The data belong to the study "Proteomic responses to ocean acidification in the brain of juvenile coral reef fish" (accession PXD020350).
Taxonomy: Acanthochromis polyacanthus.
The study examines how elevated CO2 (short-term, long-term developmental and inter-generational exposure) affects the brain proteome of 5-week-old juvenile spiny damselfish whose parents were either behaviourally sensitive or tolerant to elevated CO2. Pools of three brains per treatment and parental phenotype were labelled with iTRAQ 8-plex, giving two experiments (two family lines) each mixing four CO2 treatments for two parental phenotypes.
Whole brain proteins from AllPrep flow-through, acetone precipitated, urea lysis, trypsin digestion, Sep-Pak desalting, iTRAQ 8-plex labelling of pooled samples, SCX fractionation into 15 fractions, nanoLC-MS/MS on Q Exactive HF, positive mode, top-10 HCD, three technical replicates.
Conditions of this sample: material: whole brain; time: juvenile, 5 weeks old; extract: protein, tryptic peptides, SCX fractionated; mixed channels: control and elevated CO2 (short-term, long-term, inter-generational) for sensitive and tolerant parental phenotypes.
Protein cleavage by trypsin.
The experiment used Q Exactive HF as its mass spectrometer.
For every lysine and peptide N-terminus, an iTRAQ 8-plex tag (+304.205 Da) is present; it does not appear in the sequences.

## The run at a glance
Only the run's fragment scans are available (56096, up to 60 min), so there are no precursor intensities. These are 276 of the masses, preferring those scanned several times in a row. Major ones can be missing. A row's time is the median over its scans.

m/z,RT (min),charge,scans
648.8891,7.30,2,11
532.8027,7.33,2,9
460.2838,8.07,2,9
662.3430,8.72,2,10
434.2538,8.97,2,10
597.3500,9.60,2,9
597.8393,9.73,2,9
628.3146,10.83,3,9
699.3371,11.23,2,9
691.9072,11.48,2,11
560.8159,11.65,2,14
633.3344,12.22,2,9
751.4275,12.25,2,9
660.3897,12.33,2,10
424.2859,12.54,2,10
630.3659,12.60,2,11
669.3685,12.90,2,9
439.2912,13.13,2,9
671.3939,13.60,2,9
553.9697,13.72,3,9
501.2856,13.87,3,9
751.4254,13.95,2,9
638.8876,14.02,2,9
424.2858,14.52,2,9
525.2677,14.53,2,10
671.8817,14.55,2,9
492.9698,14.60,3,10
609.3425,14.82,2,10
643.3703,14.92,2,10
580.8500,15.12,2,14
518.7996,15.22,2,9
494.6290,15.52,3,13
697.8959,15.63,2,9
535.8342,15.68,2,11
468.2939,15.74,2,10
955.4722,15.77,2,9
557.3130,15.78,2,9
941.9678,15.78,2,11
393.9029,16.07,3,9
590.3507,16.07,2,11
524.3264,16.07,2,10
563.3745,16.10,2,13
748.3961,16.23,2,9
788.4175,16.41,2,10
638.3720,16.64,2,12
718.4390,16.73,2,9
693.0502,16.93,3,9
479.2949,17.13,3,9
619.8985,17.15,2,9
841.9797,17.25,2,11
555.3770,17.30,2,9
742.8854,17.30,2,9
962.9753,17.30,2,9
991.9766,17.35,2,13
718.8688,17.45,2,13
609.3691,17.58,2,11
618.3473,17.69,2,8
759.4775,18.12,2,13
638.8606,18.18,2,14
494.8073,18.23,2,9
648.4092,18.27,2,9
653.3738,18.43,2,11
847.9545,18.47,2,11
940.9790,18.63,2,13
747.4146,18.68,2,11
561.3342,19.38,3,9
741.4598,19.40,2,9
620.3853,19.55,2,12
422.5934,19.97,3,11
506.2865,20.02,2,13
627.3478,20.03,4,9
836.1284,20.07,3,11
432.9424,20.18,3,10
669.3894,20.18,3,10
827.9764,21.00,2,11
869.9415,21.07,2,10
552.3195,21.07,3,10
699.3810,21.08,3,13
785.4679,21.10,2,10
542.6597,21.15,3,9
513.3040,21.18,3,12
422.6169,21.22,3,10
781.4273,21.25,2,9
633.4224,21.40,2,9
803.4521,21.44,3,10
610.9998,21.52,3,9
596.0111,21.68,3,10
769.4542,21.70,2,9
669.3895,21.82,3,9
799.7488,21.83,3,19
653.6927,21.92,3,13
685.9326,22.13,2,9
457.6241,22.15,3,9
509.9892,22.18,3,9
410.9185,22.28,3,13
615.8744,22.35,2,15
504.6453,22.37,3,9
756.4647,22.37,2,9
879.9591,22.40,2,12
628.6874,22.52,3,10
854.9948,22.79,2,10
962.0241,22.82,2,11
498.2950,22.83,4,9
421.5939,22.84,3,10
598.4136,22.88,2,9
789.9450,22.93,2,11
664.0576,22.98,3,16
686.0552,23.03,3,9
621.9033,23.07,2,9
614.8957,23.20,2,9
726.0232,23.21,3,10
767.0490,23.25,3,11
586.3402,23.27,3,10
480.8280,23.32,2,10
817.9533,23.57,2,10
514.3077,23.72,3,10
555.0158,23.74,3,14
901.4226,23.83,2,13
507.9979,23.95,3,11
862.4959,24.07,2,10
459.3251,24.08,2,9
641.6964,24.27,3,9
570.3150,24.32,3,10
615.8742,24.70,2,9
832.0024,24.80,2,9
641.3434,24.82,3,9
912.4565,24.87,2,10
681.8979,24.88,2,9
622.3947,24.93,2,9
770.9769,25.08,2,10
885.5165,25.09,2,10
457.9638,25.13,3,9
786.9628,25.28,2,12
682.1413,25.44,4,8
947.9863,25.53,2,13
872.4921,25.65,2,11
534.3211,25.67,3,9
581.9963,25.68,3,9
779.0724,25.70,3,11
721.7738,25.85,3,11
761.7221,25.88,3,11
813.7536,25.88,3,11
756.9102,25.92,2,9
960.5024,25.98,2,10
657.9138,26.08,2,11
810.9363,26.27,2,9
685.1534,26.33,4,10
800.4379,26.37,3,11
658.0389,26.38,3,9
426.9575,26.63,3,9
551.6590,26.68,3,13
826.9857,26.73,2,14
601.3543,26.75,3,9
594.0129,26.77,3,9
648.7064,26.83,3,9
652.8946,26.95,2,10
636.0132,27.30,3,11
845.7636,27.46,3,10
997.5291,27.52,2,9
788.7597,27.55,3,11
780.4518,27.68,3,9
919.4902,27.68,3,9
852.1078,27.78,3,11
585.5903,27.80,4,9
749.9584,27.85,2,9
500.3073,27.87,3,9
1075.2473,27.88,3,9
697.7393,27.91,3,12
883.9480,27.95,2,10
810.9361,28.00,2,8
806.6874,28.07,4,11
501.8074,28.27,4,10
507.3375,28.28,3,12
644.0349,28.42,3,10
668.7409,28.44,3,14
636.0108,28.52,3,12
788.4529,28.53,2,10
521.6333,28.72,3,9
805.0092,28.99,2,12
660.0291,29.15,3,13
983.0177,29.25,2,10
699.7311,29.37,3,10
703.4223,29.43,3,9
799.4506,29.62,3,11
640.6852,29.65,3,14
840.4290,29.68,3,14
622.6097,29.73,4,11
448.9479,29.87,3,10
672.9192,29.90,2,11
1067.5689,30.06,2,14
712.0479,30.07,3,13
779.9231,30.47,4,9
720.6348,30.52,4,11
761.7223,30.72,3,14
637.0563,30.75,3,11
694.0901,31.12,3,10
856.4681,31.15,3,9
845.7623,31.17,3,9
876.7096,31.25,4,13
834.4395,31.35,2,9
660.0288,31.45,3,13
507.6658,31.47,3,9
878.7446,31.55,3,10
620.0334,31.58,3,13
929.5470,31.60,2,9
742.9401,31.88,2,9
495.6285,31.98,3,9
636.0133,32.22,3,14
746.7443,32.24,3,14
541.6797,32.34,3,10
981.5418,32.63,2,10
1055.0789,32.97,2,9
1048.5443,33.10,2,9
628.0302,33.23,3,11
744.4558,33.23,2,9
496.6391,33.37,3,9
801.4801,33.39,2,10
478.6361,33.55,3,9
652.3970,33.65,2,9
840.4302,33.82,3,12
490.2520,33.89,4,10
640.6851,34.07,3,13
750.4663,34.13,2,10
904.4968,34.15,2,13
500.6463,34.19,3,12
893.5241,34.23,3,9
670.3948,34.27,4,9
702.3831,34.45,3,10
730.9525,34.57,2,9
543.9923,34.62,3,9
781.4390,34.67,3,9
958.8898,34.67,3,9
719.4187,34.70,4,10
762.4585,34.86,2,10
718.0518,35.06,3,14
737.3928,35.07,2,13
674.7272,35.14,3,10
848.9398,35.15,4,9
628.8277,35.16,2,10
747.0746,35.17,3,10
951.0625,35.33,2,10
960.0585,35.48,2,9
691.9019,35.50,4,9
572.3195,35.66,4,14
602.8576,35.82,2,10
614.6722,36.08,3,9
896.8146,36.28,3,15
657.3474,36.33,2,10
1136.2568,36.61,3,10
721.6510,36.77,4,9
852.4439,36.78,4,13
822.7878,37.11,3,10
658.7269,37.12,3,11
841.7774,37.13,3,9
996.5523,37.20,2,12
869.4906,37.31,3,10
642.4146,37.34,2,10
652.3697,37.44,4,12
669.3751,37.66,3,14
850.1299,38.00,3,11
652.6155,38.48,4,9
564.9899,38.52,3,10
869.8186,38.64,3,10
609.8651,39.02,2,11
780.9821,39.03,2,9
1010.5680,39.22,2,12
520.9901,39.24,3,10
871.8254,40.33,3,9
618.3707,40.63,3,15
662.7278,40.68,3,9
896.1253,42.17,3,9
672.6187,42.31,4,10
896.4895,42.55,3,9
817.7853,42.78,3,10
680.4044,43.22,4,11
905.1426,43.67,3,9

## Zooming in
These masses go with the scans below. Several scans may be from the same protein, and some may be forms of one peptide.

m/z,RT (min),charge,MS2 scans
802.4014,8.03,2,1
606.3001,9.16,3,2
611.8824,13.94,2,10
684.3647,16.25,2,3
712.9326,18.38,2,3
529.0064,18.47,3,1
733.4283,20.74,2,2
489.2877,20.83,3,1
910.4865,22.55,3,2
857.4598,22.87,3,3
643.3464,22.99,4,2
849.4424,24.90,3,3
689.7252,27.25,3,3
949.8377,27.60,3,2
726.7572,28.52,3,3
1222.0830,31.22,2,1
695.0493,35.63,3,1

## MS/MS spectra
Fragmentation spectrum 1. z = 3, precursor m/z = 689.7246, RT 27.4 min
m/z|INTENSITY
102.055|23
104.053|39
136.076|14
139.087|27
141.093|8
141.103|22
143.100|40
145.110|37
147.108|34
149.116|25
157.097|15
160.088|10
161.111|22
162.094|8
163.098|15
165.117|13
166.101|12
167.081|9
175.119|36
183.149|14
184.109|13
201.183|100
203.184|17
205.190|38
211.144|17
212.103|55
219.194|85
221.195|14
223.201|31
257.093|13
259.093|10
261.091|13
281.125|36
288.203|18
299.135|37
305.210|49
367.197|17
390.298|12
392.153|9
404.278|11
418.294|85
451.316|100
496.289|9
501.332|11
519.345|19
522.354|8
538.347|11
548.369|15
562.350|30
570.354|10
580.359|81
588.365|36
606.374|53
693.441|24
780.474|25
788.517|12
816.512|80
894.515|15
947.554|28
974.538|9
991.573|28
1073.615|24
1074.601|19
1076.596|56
First choice: ITSPLMEPNSIEK - 99%
Source protein: Proteasome subunit alpha type (A0A3Q1GRR1)
Peak annotations: {"102.055": "immonium E", "104.053": "immonium M", "183.149": "int PL-CO", "184.109": "int PN-CO", "211.144": "int PL", "212.103": "int PN", "261.091": "int ME", "281.125": "int PNS-H2O", "299.135": "int PNS", "305.210": "intact tag", "390.298": "a1", "418.294": "b1", "451.316": "y1", "496.289": "y6++", "501.332": "b2-H2O", "519.345": "b2", "562.350": "y2-H2O", "580.359": "y2", "588.365": "b3-H2O", "606.374": "b3", "693.441": "y3", "780.474": "y4", "788.517": "a5", "816.512": "b5", "894.515": "y5", "947.554": "b6", "974.538": "y6-NH3", "991.573": "y6", "1076.596": "b7"}

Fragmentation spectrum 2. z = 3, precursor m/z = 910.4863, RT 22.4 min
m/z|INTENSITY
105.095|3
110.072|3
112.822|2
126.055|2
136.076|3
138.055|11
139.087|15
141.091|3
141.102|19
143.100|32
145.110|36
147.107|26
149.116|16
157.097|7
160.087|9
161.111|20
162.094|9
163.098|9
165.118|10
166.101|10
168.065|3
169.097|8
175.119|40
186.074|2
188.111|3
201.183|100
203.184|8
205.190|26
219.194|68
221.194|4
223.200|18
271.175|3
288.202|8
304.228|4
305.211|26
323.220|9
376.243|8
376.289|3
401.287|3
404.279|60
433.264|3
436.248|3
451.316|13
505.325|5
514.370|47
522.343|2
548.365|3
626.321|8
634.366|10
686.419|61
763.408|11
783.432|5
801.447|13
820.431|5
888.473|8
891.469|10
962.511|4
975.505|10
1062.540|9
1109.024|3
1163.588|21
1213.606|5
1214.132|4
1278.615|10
First choice: unknown

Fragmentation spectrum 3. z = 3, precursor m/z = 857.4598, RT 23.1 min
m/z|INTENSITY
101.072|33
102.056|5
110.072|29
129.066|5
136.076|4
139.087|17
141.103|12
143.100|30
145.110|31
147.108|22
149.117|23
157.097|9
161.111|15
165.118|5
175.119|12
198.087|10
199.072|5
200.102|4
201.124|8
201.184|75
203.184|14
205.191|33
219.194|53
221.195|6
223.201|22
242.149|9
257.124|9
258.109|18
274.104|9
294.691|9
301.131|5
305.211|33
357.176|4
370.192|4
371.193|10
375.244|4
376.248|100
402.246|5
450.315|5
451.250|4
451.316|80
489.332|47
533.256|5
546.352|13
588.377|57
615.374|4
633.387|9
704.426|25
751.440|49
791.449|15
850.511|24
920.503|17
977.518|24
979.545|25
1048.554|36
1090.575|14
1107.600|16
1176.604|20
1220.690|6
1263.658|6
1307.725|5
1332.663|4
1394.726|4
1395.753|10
First choice: AIGSASEGAQSSLQEVYHK - 99%
Source protein: Proteasome subunit alpha type (A0A3Q1GRR1)
Peak annotations: {"101.072": "immonium Q", "102.056": "immonium E", "110.072": "immonium H", "129.066": "int GA", "136.076": "immonium Y", "200.102": "int AQ", "201.124": "int SL", "242.149": "int LQ", "257.124": "int GAQ", "258.109": "int QE", "274.104": "int SEG", "294.691": "y2++", "301.131": "int YH", "305.211": "intact tag", "357.176": "int QEV", "371.193": "int LQE", "376.248": "b1", "451.316": "y1", "489.332": "b2", "546.352": "b3", "588.377": "y2", "615.374": "b4-H2O", "633.387": "b4", "704.426": "b5", "751.440": "y3", "791.449": "b6", "850.511": "y4", "920.503": "b7", "977.518": "b8", "979.545": "y5", "1048.554": "b9", "1090.575": "y6-NH3", "1107.600": "y6", "1176.604": "b10", "1220.690": "y7", "1263.658": "b11", "1307.725": "y8", "1332.663": "b12-H2O"}

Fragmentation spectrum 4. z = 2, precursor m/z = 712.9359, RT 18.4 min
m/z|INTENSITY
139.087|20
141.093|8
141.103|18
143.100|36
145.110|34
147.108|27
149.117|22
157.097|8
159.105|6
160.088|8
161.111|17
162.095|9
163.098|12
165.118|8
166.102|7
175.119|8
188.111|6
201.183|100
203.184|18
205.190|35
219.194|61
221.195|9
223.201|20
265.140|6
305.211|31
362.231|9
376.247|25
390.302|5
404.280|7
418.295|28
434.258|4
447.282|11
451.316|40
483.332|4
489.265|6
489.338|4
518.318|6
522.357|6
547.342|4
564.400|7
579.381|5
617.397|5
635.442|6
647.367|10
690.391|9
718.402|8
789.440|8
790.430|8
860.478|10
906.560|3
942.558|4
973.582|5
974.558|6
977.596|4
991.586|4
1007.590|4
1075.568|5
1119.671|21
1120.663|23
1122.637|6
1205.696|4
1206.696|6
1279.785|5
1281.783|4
First choice: IQEDIAK - 90%
Source protein: Palmdelphin-like (A0A3Q1F033)
Peak annotations: {"390.302": "a1", "418.295": "b1", "451.316": "y1", "522.357": "y2", "635.442": "y3", "790.430": "b4", "974.558": "b6"}

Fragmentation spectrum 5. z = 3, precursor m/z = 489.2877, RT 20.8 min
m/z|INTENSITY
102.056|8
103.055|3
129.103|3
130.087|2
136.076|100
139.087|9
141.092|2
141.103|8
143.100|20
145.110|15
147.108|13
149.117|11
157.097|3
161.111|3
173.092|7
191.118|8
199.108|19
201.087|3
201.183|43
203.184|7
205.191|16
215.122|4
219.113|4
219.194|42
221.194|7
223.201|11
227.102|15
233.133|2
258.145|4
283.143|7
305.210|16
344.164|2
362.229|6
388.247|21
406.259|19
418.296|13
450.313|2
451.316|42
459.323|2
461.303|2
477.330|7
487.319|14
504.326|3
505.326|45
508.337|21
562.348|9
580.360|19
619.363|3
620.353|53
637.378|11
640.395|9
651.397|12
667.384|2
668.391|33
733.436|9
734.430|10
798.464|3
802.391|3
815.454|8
First choice: TVYFAEK - 99%
Source protein: Cysteine-rich protein 2 (A0A3Q1G2C0)
Peak annotations: {"102.056": "immonium E", "136.076": "immonium Y", "173.092": "int AE-CO", "191.118": "int FA-CO", "201.087": "int AE", "219.113": "int FA", "305.210": "intact tag", "406.259": "b1", "451.316": "y1", "477.330": "a2", "487.319": "b2-H2O", "505.326": "b2", "562.348": "y2-H2O", "580.360": "y2", "640.395": "a3", "651.397": "y3", "668.391": "b3", "798.464": "y4", "815.454": "b4"}
Likely co-fragmented peptide: LSDIPEGK [z=3] - y2 508.337, b3 620.353, y3 637.378, b4 733.436, y4 734.430

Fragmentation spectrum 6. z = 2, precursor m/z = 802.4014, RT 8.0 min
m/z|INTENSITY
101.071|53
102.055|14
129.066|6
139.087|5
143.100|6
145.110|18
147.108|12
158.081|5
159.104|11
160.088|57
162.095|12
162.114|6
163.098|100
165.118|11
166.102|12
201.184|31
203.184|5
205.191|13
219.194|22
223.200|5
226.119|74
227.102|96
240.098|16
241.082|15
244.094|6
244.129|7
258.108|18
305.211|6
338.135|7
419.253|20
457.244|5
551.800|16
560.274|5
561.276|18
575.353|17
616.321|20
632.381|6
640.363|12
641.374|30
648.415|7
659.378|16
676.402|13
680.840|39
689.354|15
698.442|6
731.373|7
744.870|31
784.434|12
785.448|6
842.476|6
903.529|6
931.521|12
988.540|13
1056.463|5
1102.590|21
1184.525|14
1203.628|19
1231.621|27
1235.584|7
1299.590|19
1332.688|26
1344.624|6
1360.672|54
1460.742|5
First choice: NRTPSAGNEEQP - 99%
Source protein: Small glutamine-rich tetratricopeptide repeat-containing protein alpha (A0A3Q1GBU2)
Peak annotations: {"101.071": "immonium Q", "102.055": "immonium E", "226.119": "y2-H2O", "227.102": "y2-NH3", "244.129": "y2", "305.211": "intact tag", "419.253": "b1", "551.800": "b8++", "575.353": "b2", "616.321": "b9++", "648.415": "a3", "659.378": "b3-NH3", "676.402": "b3", "680.840": "b10++", "744.870": "b11++", "842.476": "b5-H2O", "903.529": "a6", "931.521": "b6", "988.540": "b7", "1102.590": "b8", "1203.628": "a9", "1231.621": "b9", "1360.672": "b10"}

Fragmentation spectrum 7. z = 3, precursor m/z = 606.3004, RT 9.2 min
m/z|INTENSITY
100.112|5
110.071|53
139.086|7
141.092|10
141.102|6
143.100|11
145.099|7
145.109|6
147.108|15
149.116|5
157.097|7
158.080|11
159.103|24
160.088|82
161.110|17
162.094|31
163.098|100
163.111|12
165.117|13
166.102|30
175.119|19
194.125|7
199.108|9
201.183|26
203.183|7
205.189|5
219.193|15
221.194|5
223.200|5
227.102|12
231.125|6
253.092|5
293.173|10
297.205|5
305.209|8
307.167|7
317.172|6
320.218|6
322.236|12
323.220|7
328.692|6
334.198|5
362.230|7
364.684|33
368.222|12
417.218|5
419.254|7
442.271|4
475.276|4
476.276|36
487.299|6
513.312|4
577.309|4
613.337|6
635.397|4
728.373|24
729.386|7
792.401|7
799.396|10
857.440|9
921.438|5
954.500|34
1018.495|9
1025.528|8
First choice: GGGHDAPENTM[+15.9949]AAIR - 99%
Source protein: Glycerophosphodiester phosphodiesterase 1 (A0A3Q1GJ84)
Peak annotations: {"110.071": "immonium H", "175.119": "y1", "305.209": "intact tag", "307.167": "b4++", "362.230": "b1", "364.684": "b5++", "419.254": "b2", "476.276": "b3", "513.312": "y5-CH4SO", "577.309": "y5", "613.337": "b4", "792.401": "y7", "799.396": "b6", "857.440": "y8-CH4SO", "921.438": "y8", "954.500": "y9-CH4SO", "1018.495": "y9", "1025.528": "y10-CH4SO"}

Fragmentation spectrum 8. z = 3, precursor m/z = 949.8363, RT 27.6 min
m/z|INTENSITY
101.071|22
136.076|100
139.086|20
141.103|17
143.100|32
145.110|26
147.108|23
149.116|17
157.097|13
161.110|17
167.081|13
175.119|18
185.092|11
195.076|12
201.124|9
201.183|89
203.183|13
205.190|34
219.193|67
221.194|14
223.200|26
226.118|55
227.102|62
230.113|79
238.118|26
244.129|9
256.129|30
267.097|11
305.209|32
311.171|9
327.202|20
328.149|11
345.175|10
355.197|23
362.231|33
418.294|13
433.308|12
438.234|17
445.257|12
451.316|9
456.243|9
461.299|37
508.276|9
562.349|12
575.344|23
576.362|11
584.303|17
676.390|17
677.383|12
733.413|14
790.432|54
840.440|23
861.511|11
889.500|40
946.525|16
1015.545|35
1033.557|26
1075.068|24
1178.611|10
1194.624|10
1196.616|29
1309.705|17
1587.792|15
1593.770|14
First choice: GVNTGGVGSYIYDKEPSAVTQP - 99%
Source protein: Cysteine-rich protein 2 (A0A3Q1G2C0)
Peak annotations: {"101.071": "immonium Q", "136.076": "immonium Y", "226.118": "y2-H2O", "227.102": "y2-NH3", "238.118": "int PSA-H2O", "244.129": "y2", "256.129": "int PSA", "305.209": "intact tag", "328.149": "y3-NH3", "345.175": "y3", "355.197": "int PSAV", "362.231": "b1", "433.308": "a2", "456.243": "int PSAVT", "461.299": "b2", "575.344": "b3", "584.303": "y6-H2O", "676.390": "b4", "733.413": "b5", "790.432": "b6", "840.440": "int YDKE", "861.511": "a7", "889.500": "b7", "946.525": "b8", "1015.545": "b9-H2O", "1033.557": "b9", "1075.068": "b15++", "1178.611": "b10-H2O", "1196.616": "b10", "1309.705": "b11", "1587.792": "b13"}

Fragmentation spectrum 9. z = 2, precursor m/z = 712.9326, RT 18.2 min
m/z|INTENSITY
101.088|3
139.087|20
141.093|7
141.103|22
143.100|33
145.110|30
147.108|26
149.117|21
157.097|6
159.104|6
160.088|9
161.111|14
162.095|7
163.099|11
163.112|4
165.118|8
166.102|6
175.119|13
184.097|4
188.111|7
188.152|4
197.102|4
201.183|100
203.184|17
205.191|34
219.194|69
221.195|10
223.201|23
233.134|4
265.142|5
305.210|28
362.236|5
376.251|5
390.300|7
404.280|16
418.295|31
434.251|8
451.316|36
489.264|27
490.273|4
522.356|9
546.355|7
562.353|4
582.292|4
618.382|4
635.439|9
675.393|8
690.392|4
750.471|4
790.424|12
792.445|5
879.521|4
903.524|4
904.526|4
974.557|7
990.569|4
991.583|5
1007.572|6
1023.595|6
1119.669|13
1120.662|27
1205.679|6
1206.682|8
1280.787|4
The same precursor as scan 4 and at about the same time. Shared peaks include scan 4's b1, b4, b6, y1, y2 and y3.
First choice: IQEDIAK - 99%
Source protein: Palmdelphin-like (A0A3Q1F033)
Peak annotations: {"305.210": "intact tag", "390.300": "a1", "418.295": "b1", "451.316": "y1", "522.356": "y2", "546.355": "b2", "635.439": "y3", "675.393": "b3", "750.471": "y4", "790.424": "b4", "879.521": "y5", "903.524": "b5", "904.526": "b5 isotope", "974.557": "b6", "1007.572": "y6"}

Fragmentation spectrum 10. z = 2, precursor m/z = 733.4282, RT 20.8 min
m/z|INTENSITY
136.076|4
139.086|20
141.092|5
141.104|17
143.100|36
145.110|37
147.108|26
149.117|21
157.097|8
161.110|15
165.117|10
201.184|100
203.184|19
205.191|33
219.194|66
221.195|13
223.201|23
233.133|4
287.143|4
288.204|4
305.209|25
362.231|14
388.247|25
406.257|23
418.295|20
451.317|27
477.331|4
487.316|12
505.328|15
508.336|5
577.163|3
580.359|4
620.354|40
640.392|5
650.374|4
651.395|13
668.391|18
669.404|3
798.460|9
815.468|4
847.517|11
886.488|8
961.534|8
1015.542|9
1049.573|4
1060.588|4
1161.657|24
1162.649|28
The same neutral mass as scan 5, in a different charge state and at about the same time. The peaks in common include scan 5's b1, b2, b3, b4, y1, y2, y3 and y4.
First choice: TVYFAEK - 99%
Source protein: Cysteine-rich protein 2 (A0A3Q1G2C0)
Peak annotations: {"136.076": "immonium Y", "406.257": "b1", "451.317": "y1", "477.331": "a2", "487.316": "b2-H2O", "505.328": "b2", "580.359": "y2", "640.392": "a3", "650.374": "b3-H2O", "651.395": "y3", "668.391": "b3", "798.460": "y4", "815.468": "b4", "886.488": "b5", "961.534": "y5", "1015.542": "b6", "1060.588": "y6"}

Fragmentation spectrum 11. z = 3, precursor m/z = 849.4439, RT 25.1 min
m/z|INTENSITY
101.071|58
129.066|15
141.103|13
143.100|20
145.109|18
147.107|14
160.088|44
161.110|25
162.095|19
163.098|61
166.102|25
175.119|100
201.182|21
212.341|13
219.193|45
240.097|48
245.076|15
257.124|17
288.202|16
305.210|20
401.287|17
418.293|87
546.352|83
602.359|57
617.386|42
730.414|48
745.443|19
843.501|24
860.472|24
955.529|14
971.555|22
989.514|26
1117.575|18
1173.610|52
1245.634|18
First choice: LQAQDEQQQSDQLQSNILR - 99%
Source protein: Palmdelphin-like (A0A3Q1F033)
Peak annotations: {"101.071": "immonium Q", "175.119": "y1", "245.076": "int DE", "257.124": "int QQ", "288.202": "y2", "305.210": "intact tag", "401.287": "y3", "418.293": "b1", "546.352": "b2", "602.359": "y5", "617.386": "b3", "730.414": "y6", "745.443": "b4", "843.501": "y7", "860.472": "b5", "971.555": "y8", "989.514": "b6", "1117.575": "b7", "1173.610": "y10", "1245.634": "b8"}

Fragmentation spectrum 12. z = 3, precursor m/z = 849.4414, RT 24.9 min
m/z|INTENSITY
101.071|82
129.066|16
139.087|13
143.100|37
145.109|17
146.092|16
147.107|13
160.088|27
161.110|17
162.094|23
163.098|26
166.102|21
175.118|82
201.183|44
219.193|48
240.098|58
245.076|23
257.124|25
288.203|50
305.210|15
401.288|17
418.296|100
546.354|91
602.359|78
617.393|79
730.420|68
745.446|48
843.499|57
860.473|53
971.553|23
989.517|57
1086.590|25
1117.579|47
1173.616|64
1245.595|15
The same precursor as scan 11 and at about the same time. The peaks in common include that scan's y1, y2, y3, y5, y6, y7, y8 and y10.
First choice: LQAQDEQQQSDQLQSNILR - 99%
Source protein: Palmdelphin-like (A0A3Q1F033)
Peak annotations: {"101.071": "immonium Q", "175.118": "y1", "245.076": "int DE", "257.124": "int QQ", "288.203": "y2", "305.210": "intact tag", "401.288": "y3", "418.296": "b1", "546.354": "b2", "602.359": "y5", "617.393": "b3", "730.420": "y6", "745.446": "b4", "843.499": "y7", "860.473": "b5", "971.553": "y8", "989.517": "b6", "1086.590": "y9", "1117.579": "b7", "1173.616": "y10"}

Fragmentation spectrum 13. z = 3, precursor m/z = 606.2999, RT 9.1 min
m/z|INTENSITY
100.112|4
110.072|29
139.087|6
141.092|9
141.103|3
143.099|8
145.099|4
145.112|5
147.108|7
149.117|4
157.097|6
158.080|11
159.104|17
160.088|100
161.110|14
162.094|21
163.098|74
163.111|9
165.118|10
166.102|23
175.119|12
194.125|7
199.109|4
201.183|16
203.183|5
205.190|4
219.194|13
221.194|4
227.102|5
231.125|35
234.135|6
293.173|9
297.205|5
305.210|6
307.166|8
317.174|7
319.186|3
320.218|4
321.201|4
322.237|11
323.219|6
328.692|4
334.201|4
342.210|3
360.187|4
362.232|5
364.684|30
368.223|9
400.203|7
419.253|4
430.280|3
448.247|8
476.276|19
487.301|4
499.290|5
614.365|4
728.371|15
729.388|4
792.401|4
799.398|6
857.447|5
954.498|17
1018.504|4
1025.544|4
Same precursor as scan 7 and at about the same time. The peaks in common include scan 7's b2, b3, b4++, b5++, b6, y1, y7 and y9.
First choice: GGGHDAPENTM[+15.9949]AAIR - 99%
Source protein: Glycerophosphodiester phosphodiesterase 1 (A0A3Q1GJ84)
Peak annotations: {"110.072": "immonium H", "175.119": "y1", "305.210": "intact tag", "307.166": "b4++", "342.210": "y3-NH3", "362.232": "b1", "364.684": "b5++", "400.203": "b6++", "419.253": "b2", "430.280": "y4", "476.276": "b3", "614.365": "y6-CH4SO", "728.371": "b5", "792.401": "y7", "799.398": "b6", "857.447": "y8-CH4SO", "954.498": "y9-CH4SO", "1018.504": "y9"}

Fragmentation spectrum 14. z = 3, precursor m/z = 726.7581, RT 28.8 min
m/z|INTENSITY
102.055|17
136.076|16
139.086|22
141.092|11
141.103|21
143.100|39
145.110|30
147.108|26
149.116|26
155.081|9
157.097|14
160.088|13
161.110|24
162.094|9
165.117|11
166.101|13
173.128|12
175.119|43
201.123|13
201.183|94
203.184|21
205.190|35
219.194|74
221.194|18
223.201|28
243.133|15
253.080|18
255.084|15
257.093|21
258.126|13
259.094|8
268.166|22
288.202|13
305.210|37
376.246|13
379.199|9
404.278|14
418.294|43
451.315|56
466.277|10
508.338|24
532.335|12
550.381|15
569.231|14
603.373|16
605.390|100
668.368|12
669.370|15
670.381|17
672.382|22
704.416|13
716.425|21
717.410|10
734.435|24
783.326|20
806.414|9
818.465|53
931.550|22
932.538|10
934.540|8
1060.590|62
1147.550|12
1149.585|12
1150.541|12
First choice: LNATNIELATVEPGK - 99%
Source protein: Proteasome subunit alpha type (A0A3Q1GRR1)
Peak annotations: {"102.055": "immonium E", "305.210": "intact tag", "418.294": "b1", "451.315": "y1", "508.338": "y2", "532.335": "b2", "603.373": "b3", "605.390": "y3", "672.382": "y10-NH3++", "704.416": "b4", "716.425": "y4-H2O", "717.410": "y4-NH3", "734.435": "y4", "818.465": "b5", "931.550": "b6", "934.540": "y6", "1060.590": "b7"}

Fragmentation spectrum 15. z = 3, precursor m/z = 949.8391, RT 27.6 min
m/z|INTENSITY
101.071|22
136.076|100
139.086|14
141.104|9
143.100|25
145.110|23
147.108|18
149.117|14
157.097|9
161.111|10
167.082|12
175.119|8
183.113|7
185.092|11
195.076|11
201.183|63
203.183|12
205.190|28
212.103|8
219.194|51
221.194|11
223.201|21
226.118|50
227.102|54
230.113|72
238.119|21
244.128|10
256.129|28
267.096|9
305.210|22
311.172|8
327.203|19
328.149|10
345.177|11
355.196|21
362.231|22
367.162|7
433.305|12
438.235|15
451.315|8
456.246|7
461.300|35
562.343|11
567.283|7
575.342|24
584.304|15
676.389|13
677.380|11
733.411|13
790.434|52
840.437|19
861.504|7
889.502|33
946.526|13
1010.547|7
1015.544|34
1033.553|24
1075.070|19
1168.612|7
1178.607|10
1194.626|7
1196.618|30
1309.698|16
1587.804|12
Same precursor as scan 8 and at about the same time. Recurring here: scan 8's b8, b9, b10, b11, b13, b15++, y2 and y3.
First choice: GVNTGGVGSYIYDKEPSAVTQP - 99%
Source protein: Cysteine-rich protein 2 (A0A3Q1G2C0)
Peak annotations: {"101.071": "immonium Q", "136.076": "immonium Y", "157.097": "int GV", "167.082": "int PS-H2O", "185.092": "int PS", "212.103": "int TQ-H2O", "226.118": "y2-H2O", "227.102": "y2-NH3", "230.113": "int TQ", "238.119": "int PSA-H2O", "244.128": "y2", "256.129": "int PSA", "305.210": "intact tag", "328.149": "y3-NH3", "345.177": "y3", "355.196": "int PSAV", "362.231": "b1", "433.305": "a2", "456.246": "int PSAVT", "461.300": "b2", "575.342": "b3", "584.304": "y6-H2O", "676.389": "b4", "733.411": "b5", "790.434": "b6", "840.437": "int YDKE", "861.504": "a7", "889.502": "b7", "946.526": "b8", "1010.547": "b14++", "1015.544": "b9-H2O", "1033.553": "b9", "1075.070": "b15++", "1178.607": "b10-H2O", "1196.618": "b10", "1309.698": "b11", "1587.804": "b13"}

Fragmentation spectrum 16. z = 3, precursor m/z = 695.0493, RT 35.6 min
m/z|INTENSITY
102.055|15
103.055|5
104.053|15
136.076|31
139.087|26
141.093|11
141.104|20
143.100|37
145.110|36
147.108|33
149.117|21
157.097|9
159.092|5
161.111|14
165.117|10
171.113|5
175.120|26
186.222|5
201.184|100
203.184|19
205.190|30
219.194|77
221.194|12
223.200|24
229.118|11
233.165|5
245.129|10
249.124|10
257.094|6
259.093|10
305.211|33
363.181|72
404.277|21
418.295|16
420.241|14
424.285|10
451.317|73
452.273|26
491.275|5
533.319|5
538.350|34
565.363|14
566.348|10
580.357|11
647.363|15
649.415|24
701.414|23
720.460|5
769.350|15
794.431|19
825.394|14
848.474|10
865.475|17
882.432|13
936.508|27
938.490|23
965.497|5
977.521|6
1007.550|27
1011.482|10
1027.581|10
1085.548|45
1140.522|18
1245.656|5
First choice: VENFAAAVEFYSK - 99%
Source protein: Small glutamine-rich tetratricopeptide repeat-containing protein alpha (A0A3Q1GBU2)
Peak annotations: {"102.055": "immonium E", "136.076": "immonium Y", "305.211": "intact tag", "404.277": "b1", "451.317": "y1", "533.319": "b2", "538.350": "y2", "647.363": "b3", "701.414": "y3", "794.431": "b4", "848.474": "y4", "865.475": "b5", "936.508": "b6", "977.521": "y5", "1007.550": "b7"}

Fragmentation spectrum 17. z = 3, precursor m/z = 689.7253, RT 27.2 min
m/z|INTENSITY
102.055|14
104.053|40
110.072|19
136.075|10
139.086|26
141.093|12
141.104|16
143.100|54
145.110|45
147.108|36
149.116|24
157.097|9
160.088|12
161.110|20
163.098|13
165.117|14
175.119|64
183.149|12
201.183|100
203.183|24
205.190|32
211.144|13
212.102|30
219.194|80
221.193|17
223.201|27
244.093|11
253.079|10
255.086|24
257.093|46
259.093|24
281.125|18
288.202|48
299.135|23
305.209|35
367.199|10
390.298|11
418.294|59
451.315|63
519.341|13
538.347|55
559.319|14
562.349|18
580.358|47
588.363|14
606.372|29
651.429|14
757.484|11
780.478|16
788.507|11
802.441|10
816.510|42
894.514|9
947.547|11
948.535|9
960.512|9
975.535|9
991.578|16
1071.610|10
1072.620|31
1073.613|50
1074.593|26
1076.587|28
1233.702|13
The same precursor as scan 1 and at about the same time. Recurring here: scan 1's b3, b5, b6, b7, y1, y2, y4 and y5.
First choice: ITSPLMEPNSIEK - 99%
Source protein: Proteasome subunit alpha type (A0A3Q1GRR1)
Peak annotations: {"102.055": "immonium E", "104.053": "immonium M", "281.125": "int PNS-H2O", "299.135": "int PNS", "305.209": "intact tag", "390.298": "a1", "418.294": "b1", "451.315": "y1", "519.341": "b2", "562.349": "y2-H2O", "580.358": "y2", "588.363": "b3-H2O", "606.372": "b3", "780.478": "y4", "816.510": "b5", "894.514": "y5", "947.547": "b6", "1076.587": "b7"}

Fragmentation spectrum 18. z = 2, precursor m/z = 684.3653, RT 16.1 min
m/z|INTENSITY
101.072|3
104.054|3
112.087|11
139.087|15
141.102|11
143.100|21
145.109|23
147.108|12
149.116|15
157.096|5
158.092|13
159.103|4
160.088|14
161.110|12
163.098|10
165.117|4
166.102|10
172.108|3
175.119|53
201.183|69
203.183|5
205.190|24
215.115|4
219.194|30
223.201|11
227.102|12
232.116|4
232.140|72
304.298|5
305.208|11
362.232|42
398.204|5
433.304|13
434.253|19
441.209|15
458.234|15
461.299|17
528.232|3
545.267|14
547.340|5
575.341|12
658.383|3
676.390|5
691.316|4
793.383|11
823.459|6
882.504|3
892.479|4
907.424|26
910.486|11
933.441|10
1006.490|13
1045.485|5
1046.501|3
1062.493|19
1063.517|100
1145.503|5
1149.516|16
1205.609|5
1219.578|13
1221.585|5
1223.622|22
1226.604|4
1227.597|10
First choice: GVNTFSPEGR - 99%
Source protein: Proteasome subunit alpha type (A0A3Q1GRR1)
Peak annotations: {"112.087": "immonium R-NH3", "158.092": "y1-NH3", "175.119": "y1", "215.115": "y2-NH3", "232.140": "y2", "362.232": "b1", "433.304": "a2", "441.209": "y4-NH3", "458.234": "y4", "461.299": "b2", "528.232": "y5-NH3", "545.267": "y5", "547.340": "a3", "575.341": "b3", "658.383": "b4-H2O", "676.390": "b4", "793.383": "y7", "823.459": "b5", "892.479": "b6-H2O", "907.424": "y8", "910.486": "b6", "1006.490": "y9"}

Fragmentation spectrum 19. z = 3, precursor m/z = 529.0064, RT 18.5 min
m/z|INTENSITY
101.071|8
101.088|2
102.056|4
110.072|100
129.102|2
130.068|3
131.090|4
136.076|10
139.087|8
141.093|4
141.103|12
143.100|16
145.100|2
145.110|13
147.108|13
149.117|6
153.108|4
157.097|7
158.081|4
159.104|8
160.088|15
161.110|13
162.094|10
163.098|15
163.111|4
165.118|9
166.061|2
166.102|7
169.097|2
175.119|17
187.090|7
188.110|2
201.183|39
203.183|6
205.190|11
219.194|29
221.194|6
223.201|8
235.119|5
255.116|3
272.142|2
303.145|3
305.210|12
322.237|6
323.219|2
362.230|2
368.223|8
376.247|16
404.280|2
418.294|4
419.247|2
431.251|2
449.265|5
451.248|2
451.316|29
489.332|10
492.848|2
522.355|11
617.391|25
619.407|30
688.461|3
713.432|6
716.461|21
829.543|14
First choice: ALQVLHPAK - 99%
Source protein: Glycerophosphodiester phosphodiesterase 1 (A0A3Q1GJ84)
Peak annotations: {"101.071": "immonium Q", "110.072": "immonium H", "305.210": "intact tag", "376.247": "b1", "451.316": "y1", "489.332": "b2", "522.355": "y2", "617.391": "b3", "619.407": "y3", "688.461": "a4", "716.461": "b4", "829.543": "b5"}

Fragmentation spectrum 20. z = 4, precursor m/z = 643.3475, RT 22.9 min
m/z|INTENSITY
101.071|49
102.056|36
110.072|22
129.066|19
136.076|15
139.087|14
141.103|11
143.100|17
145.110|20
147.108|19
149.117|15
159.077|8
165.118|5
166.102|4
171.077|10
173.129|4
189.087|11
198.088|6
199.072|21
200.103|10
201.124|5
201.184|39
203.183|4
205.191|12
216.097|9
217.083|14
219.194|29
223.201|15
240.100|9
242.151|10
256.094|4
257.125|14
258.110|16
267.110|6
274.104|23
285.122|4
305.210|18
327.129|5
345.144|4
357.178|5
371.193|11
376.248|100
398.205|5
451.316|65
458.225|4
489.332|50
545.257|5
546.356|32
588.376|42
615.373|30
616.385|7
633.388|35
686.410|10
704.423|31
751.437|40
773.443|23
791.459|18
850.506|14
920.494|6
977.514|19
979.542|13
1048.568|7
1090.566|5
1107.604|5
Same neutral mass as scan 3, in a different charge state and at about the same time. Shared peaks include that scan's b8, b9, y1, y2, y3, y4, y5 and y6.
First choice: AIGSASEGAQSSLQEVYHK - 99%
Source protein: Proteasome subunit alpha type (A0A3Q1GRR1)
Peak annotations: {"101.071": "immonium Q", "102.056": "immonium E", "110.072": "immonium H", "129.066": "int GA", "136.076": "immonium Y", "159.077": "int SA", "173.129": "int SL-CO", "189.087": "int SE-CO", "198.088": "int QS-H2O", "199.072": "int SE-H2O", "200.103": "int AQ", "201.124": "int SL", "216.097": "int QS", "217.083": "int SE", "242.151": "int LQ", "256.094": "int SEG-H2O", "257.125": "int GAQ", "258.110": "int QE", "274.104": "int SEG", "305.210": "intact tag", "357.178": "int QEV", "371.193": "int LQE", "376.248": "b1", "451.316": "y1", "458.225": "int SLQE", "489.332": "b2", "546.356": "b3", "588.376": "y2", "615.373": "b4-H2O", "633.388": "b4", "686.410": "b5-H2O", "704.423": "b5", "751.437": "y3", "773.443": "b6-H2O", "791.459": "b6", "850.506": "y4", "920.494": "b7", "977.514": "b8", "979.542": "y5", "1048.568": "b9", "1090.566": "y6-NH3", "1107.604": "y6"}

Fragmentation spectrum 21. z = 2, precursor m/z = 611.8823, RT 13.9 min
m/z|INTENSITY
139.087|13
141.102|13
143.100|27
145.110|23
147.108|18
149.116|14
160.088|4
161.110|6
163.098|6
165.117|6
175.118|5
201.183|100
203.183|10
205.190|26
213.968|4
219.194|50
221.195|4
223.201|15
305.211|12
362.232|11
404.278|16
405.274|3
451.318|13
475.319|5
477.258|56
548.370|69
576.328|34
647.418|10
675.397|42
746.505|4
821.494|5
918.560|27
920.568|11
First choice: none found

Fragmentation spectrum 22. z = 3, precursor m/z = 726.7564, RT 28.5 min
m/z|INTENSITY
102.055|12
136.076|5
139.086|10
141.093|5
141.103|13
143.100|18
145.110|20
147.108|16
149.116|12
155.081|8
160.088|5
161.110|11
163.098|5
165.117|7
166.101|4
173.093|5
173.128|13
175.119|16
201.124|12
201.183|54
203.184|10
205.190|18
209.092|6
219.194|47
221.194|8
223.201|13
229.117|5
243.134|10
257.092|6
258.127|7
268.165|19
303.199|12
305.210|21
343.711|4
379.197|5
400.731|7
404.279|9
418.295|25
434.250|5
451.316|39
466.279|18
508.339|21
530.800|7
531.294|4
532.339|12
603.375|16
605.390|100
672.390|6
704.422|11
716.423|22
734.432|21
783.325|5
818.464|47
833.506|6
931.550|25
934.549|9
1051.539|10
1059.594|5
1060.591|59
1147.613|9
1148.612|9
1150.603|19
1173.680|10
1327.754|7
Same precursor as scan 14 and at about the same time. Recurring here: scan 14's b5, b6, b7, y1, y2, y3, y4 and y6.
First choice: LNATNIELATVEPGK - 99%
Source protein: Proteasome subunit alpha type (A0A3Q1GRR1)
Peak annotations: {"102.055": "immonium E", "155.081": "int PG", "173.093": "int AT", "173.128": "int TV-CO", "201.124": "int TV", "229.117": "int VE", "243.134": "int IE", "303.199": "y3++", "305.210": "intact tag", "418.295": "b1", "451.316": "y1", "508.339": "y2", "532.339": "b2", "603.375": "b3", "605.390": "y3", "672.390": "y10-NH3++", "704.422": "b4", "716.423": "y4-H2O", "734.432": "y4", "818.464": "b5", "833.506": "y5", "931.550": "b6", "934.549": "y6", "1060.591": "b7", "1173.680": "b8", "1327.754": "b10-H2O"}

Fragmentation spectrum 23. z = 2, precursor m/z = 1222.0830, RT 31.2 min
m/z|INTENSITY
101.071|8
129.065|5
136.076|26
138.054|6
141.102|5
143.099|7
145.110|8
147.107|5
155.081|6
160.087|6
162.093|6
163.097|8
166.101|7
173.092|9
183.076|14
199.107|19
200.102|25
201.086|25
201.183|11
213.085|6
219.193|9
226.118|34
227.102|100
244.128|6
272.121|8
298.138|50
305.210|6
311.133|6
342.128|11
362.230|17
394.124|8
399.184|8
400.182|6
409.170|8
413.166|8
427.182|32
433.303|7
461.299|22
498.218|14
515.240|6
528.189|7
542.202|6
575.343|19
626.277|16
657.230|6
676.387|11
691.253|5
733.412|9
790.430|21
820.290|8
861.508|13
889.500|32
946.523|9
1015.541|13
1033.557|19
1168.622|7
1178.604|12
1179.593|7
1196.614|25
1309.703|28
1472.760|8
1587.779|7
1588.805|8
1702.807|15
First choice: GVNTGGVGSYIYDDPEAEAQP - 99%
Source protein: a variant or close relative of Cysteine-rich protein 2 (A0A3Q1G2C0)
Peak annotations: {"101.071": "immonium Q", "136.076": "immonium Y", "173.092": "int EA-CO", "183.076": "int EA-H2O", "200.102": "int AQ", "201.086": "int EA", "213.085": "int DP", "226.118": "y2-H2O", "227.102": "y2-NH3", "244.128": "y2", "272.121": "int AEA", "298.138": "y3-NH3", "305.210": "intact tag", "342.128": "int DPE", "362.230": "b1", "394.124": "int YDD", "400.182": "int AEAQ", "413.166": "int DPEA", "427.182": "y4-NH3", "433.303": "a2", "461.299": "b2", "498.218": "y5-NH3", "515.240": "y5", "575.343": "b3", "626.277": "y6-H2O", "676.387": "b4", "733.412": "b5", "790.430": "b6", "861.508": "a7", "889.500": "b7", "946.523": "b8", "1015.541": "b9-H2O", "1033.557": "b9", "1168.622": "a10", "1178.604": "b10-H2O", "1179.593": "b10-NH3", "1196.614": "b10", "1309.703": "b11", "1472.760": "b12", "1587.779": "b13", "1702.807": "b14"}

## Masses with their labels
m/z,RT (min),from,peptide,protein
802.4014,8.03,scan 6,NRTPSAGNEEQP,Small glutamine-rich tetratricopeptide repeat-containing protein alpha (A0A3Q1GBU2)
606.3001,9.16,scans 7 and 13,GGGHDAPENTM[+15.9949]AAIR,Glycerophosphodiester phosphodiesterase 1 (A0A3Q1GJ84)
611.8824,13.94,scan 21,unknown,-
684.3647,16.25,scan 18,GVNTFSPEGR,Proteasome subunit alpha type (A0A3Q1GRR1)
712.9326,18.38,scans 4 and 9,IQEDIAK,Palmdelphin-like (A0A3Q1F033)
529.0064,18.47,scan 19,ALQVLHPAK,Glycerophosphodiester phosphodiesterase 1 (A0A3Q1GJ84)
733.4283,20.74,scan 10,TVYFAEK,Cysteine-rich protein 2 (A0A3Q1G2C0)
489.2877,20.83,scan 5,TVYFAEK,Cysteine-rich protein 2 (A0A3Q1G2C0)
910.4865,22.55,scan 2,unknown,-
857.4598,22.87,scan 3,AIGSASEGAQSSLQEVYHK,Proteasome subunit alpha type (A0A3Q1GRR1)
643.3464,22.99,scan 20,AIGSASEGAQSSLQEVYHK,Proteasome subunit alpha type (A0A3Q1GRR1)
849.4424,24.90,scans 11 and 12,LQAQDEQQQSDQLQSNILR,Palmdelphin-like (A0A3Q1F033)
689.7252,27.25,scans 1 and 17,ITSPLMEPNSIEK,Proteasome subunit alpha type (A0A3Q1GRR1)
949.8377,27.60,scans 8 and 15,GVNTGGVGSYIYDKEPSAVTQP,Cysteine-rich protein 2 (A0A3Q1G2C0)
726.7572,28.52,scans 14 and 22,LNATNIELATVEPGK,Proteasome subunit alpha type (A0A3Q1GRR1)
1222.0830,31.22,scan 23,GVNTGGVGSYIYDDPEAEAQP,a variant or close relative of Cysteine-rich protein 2 (A0A3Q1G2C0)
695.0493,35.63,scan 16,VENFAAAVEFYSK,Small glutamine-rich tetratricopeptide repeat-containing protein alpha (A0A3Q1GBU2)

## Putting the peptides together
- Scans 1, 3, 14, 17, 18, 20 and 22: 4 peptides of Proteasome subunit alpha type (A0A3Q1GRR1). These scans cover residues 11-20, 54-66, 169-187 and 210-224 of its 241 residues.
- Scans 4, 9, 11 and 12: 2 peptides of Palmdelphin-like (A0A3Q1F033). These scans cover residues 19-25 and 67-85 of its 572 residues.
- Scans 5, 8, 10, 15 and 23: 3 peptides of Cysteine-rich protein 2 (A0A3Q1G2C0) or of its close relatives.
- Scans 6 and 16: 2 peptides of Small glutamine-rich tetratricopeptide repeat-containing protein alpha (A0A3Q1GBU2). These scans cover residues 105-117 and 321-332 of its 332 residues.
- Scans 7, 13 and 19: 2 peptides of Glycerophosphodiester phosphodiesterase 1 (A0A3Q1GJ84). These scans cover residues 52-60 and 75-89 of its 334 residues.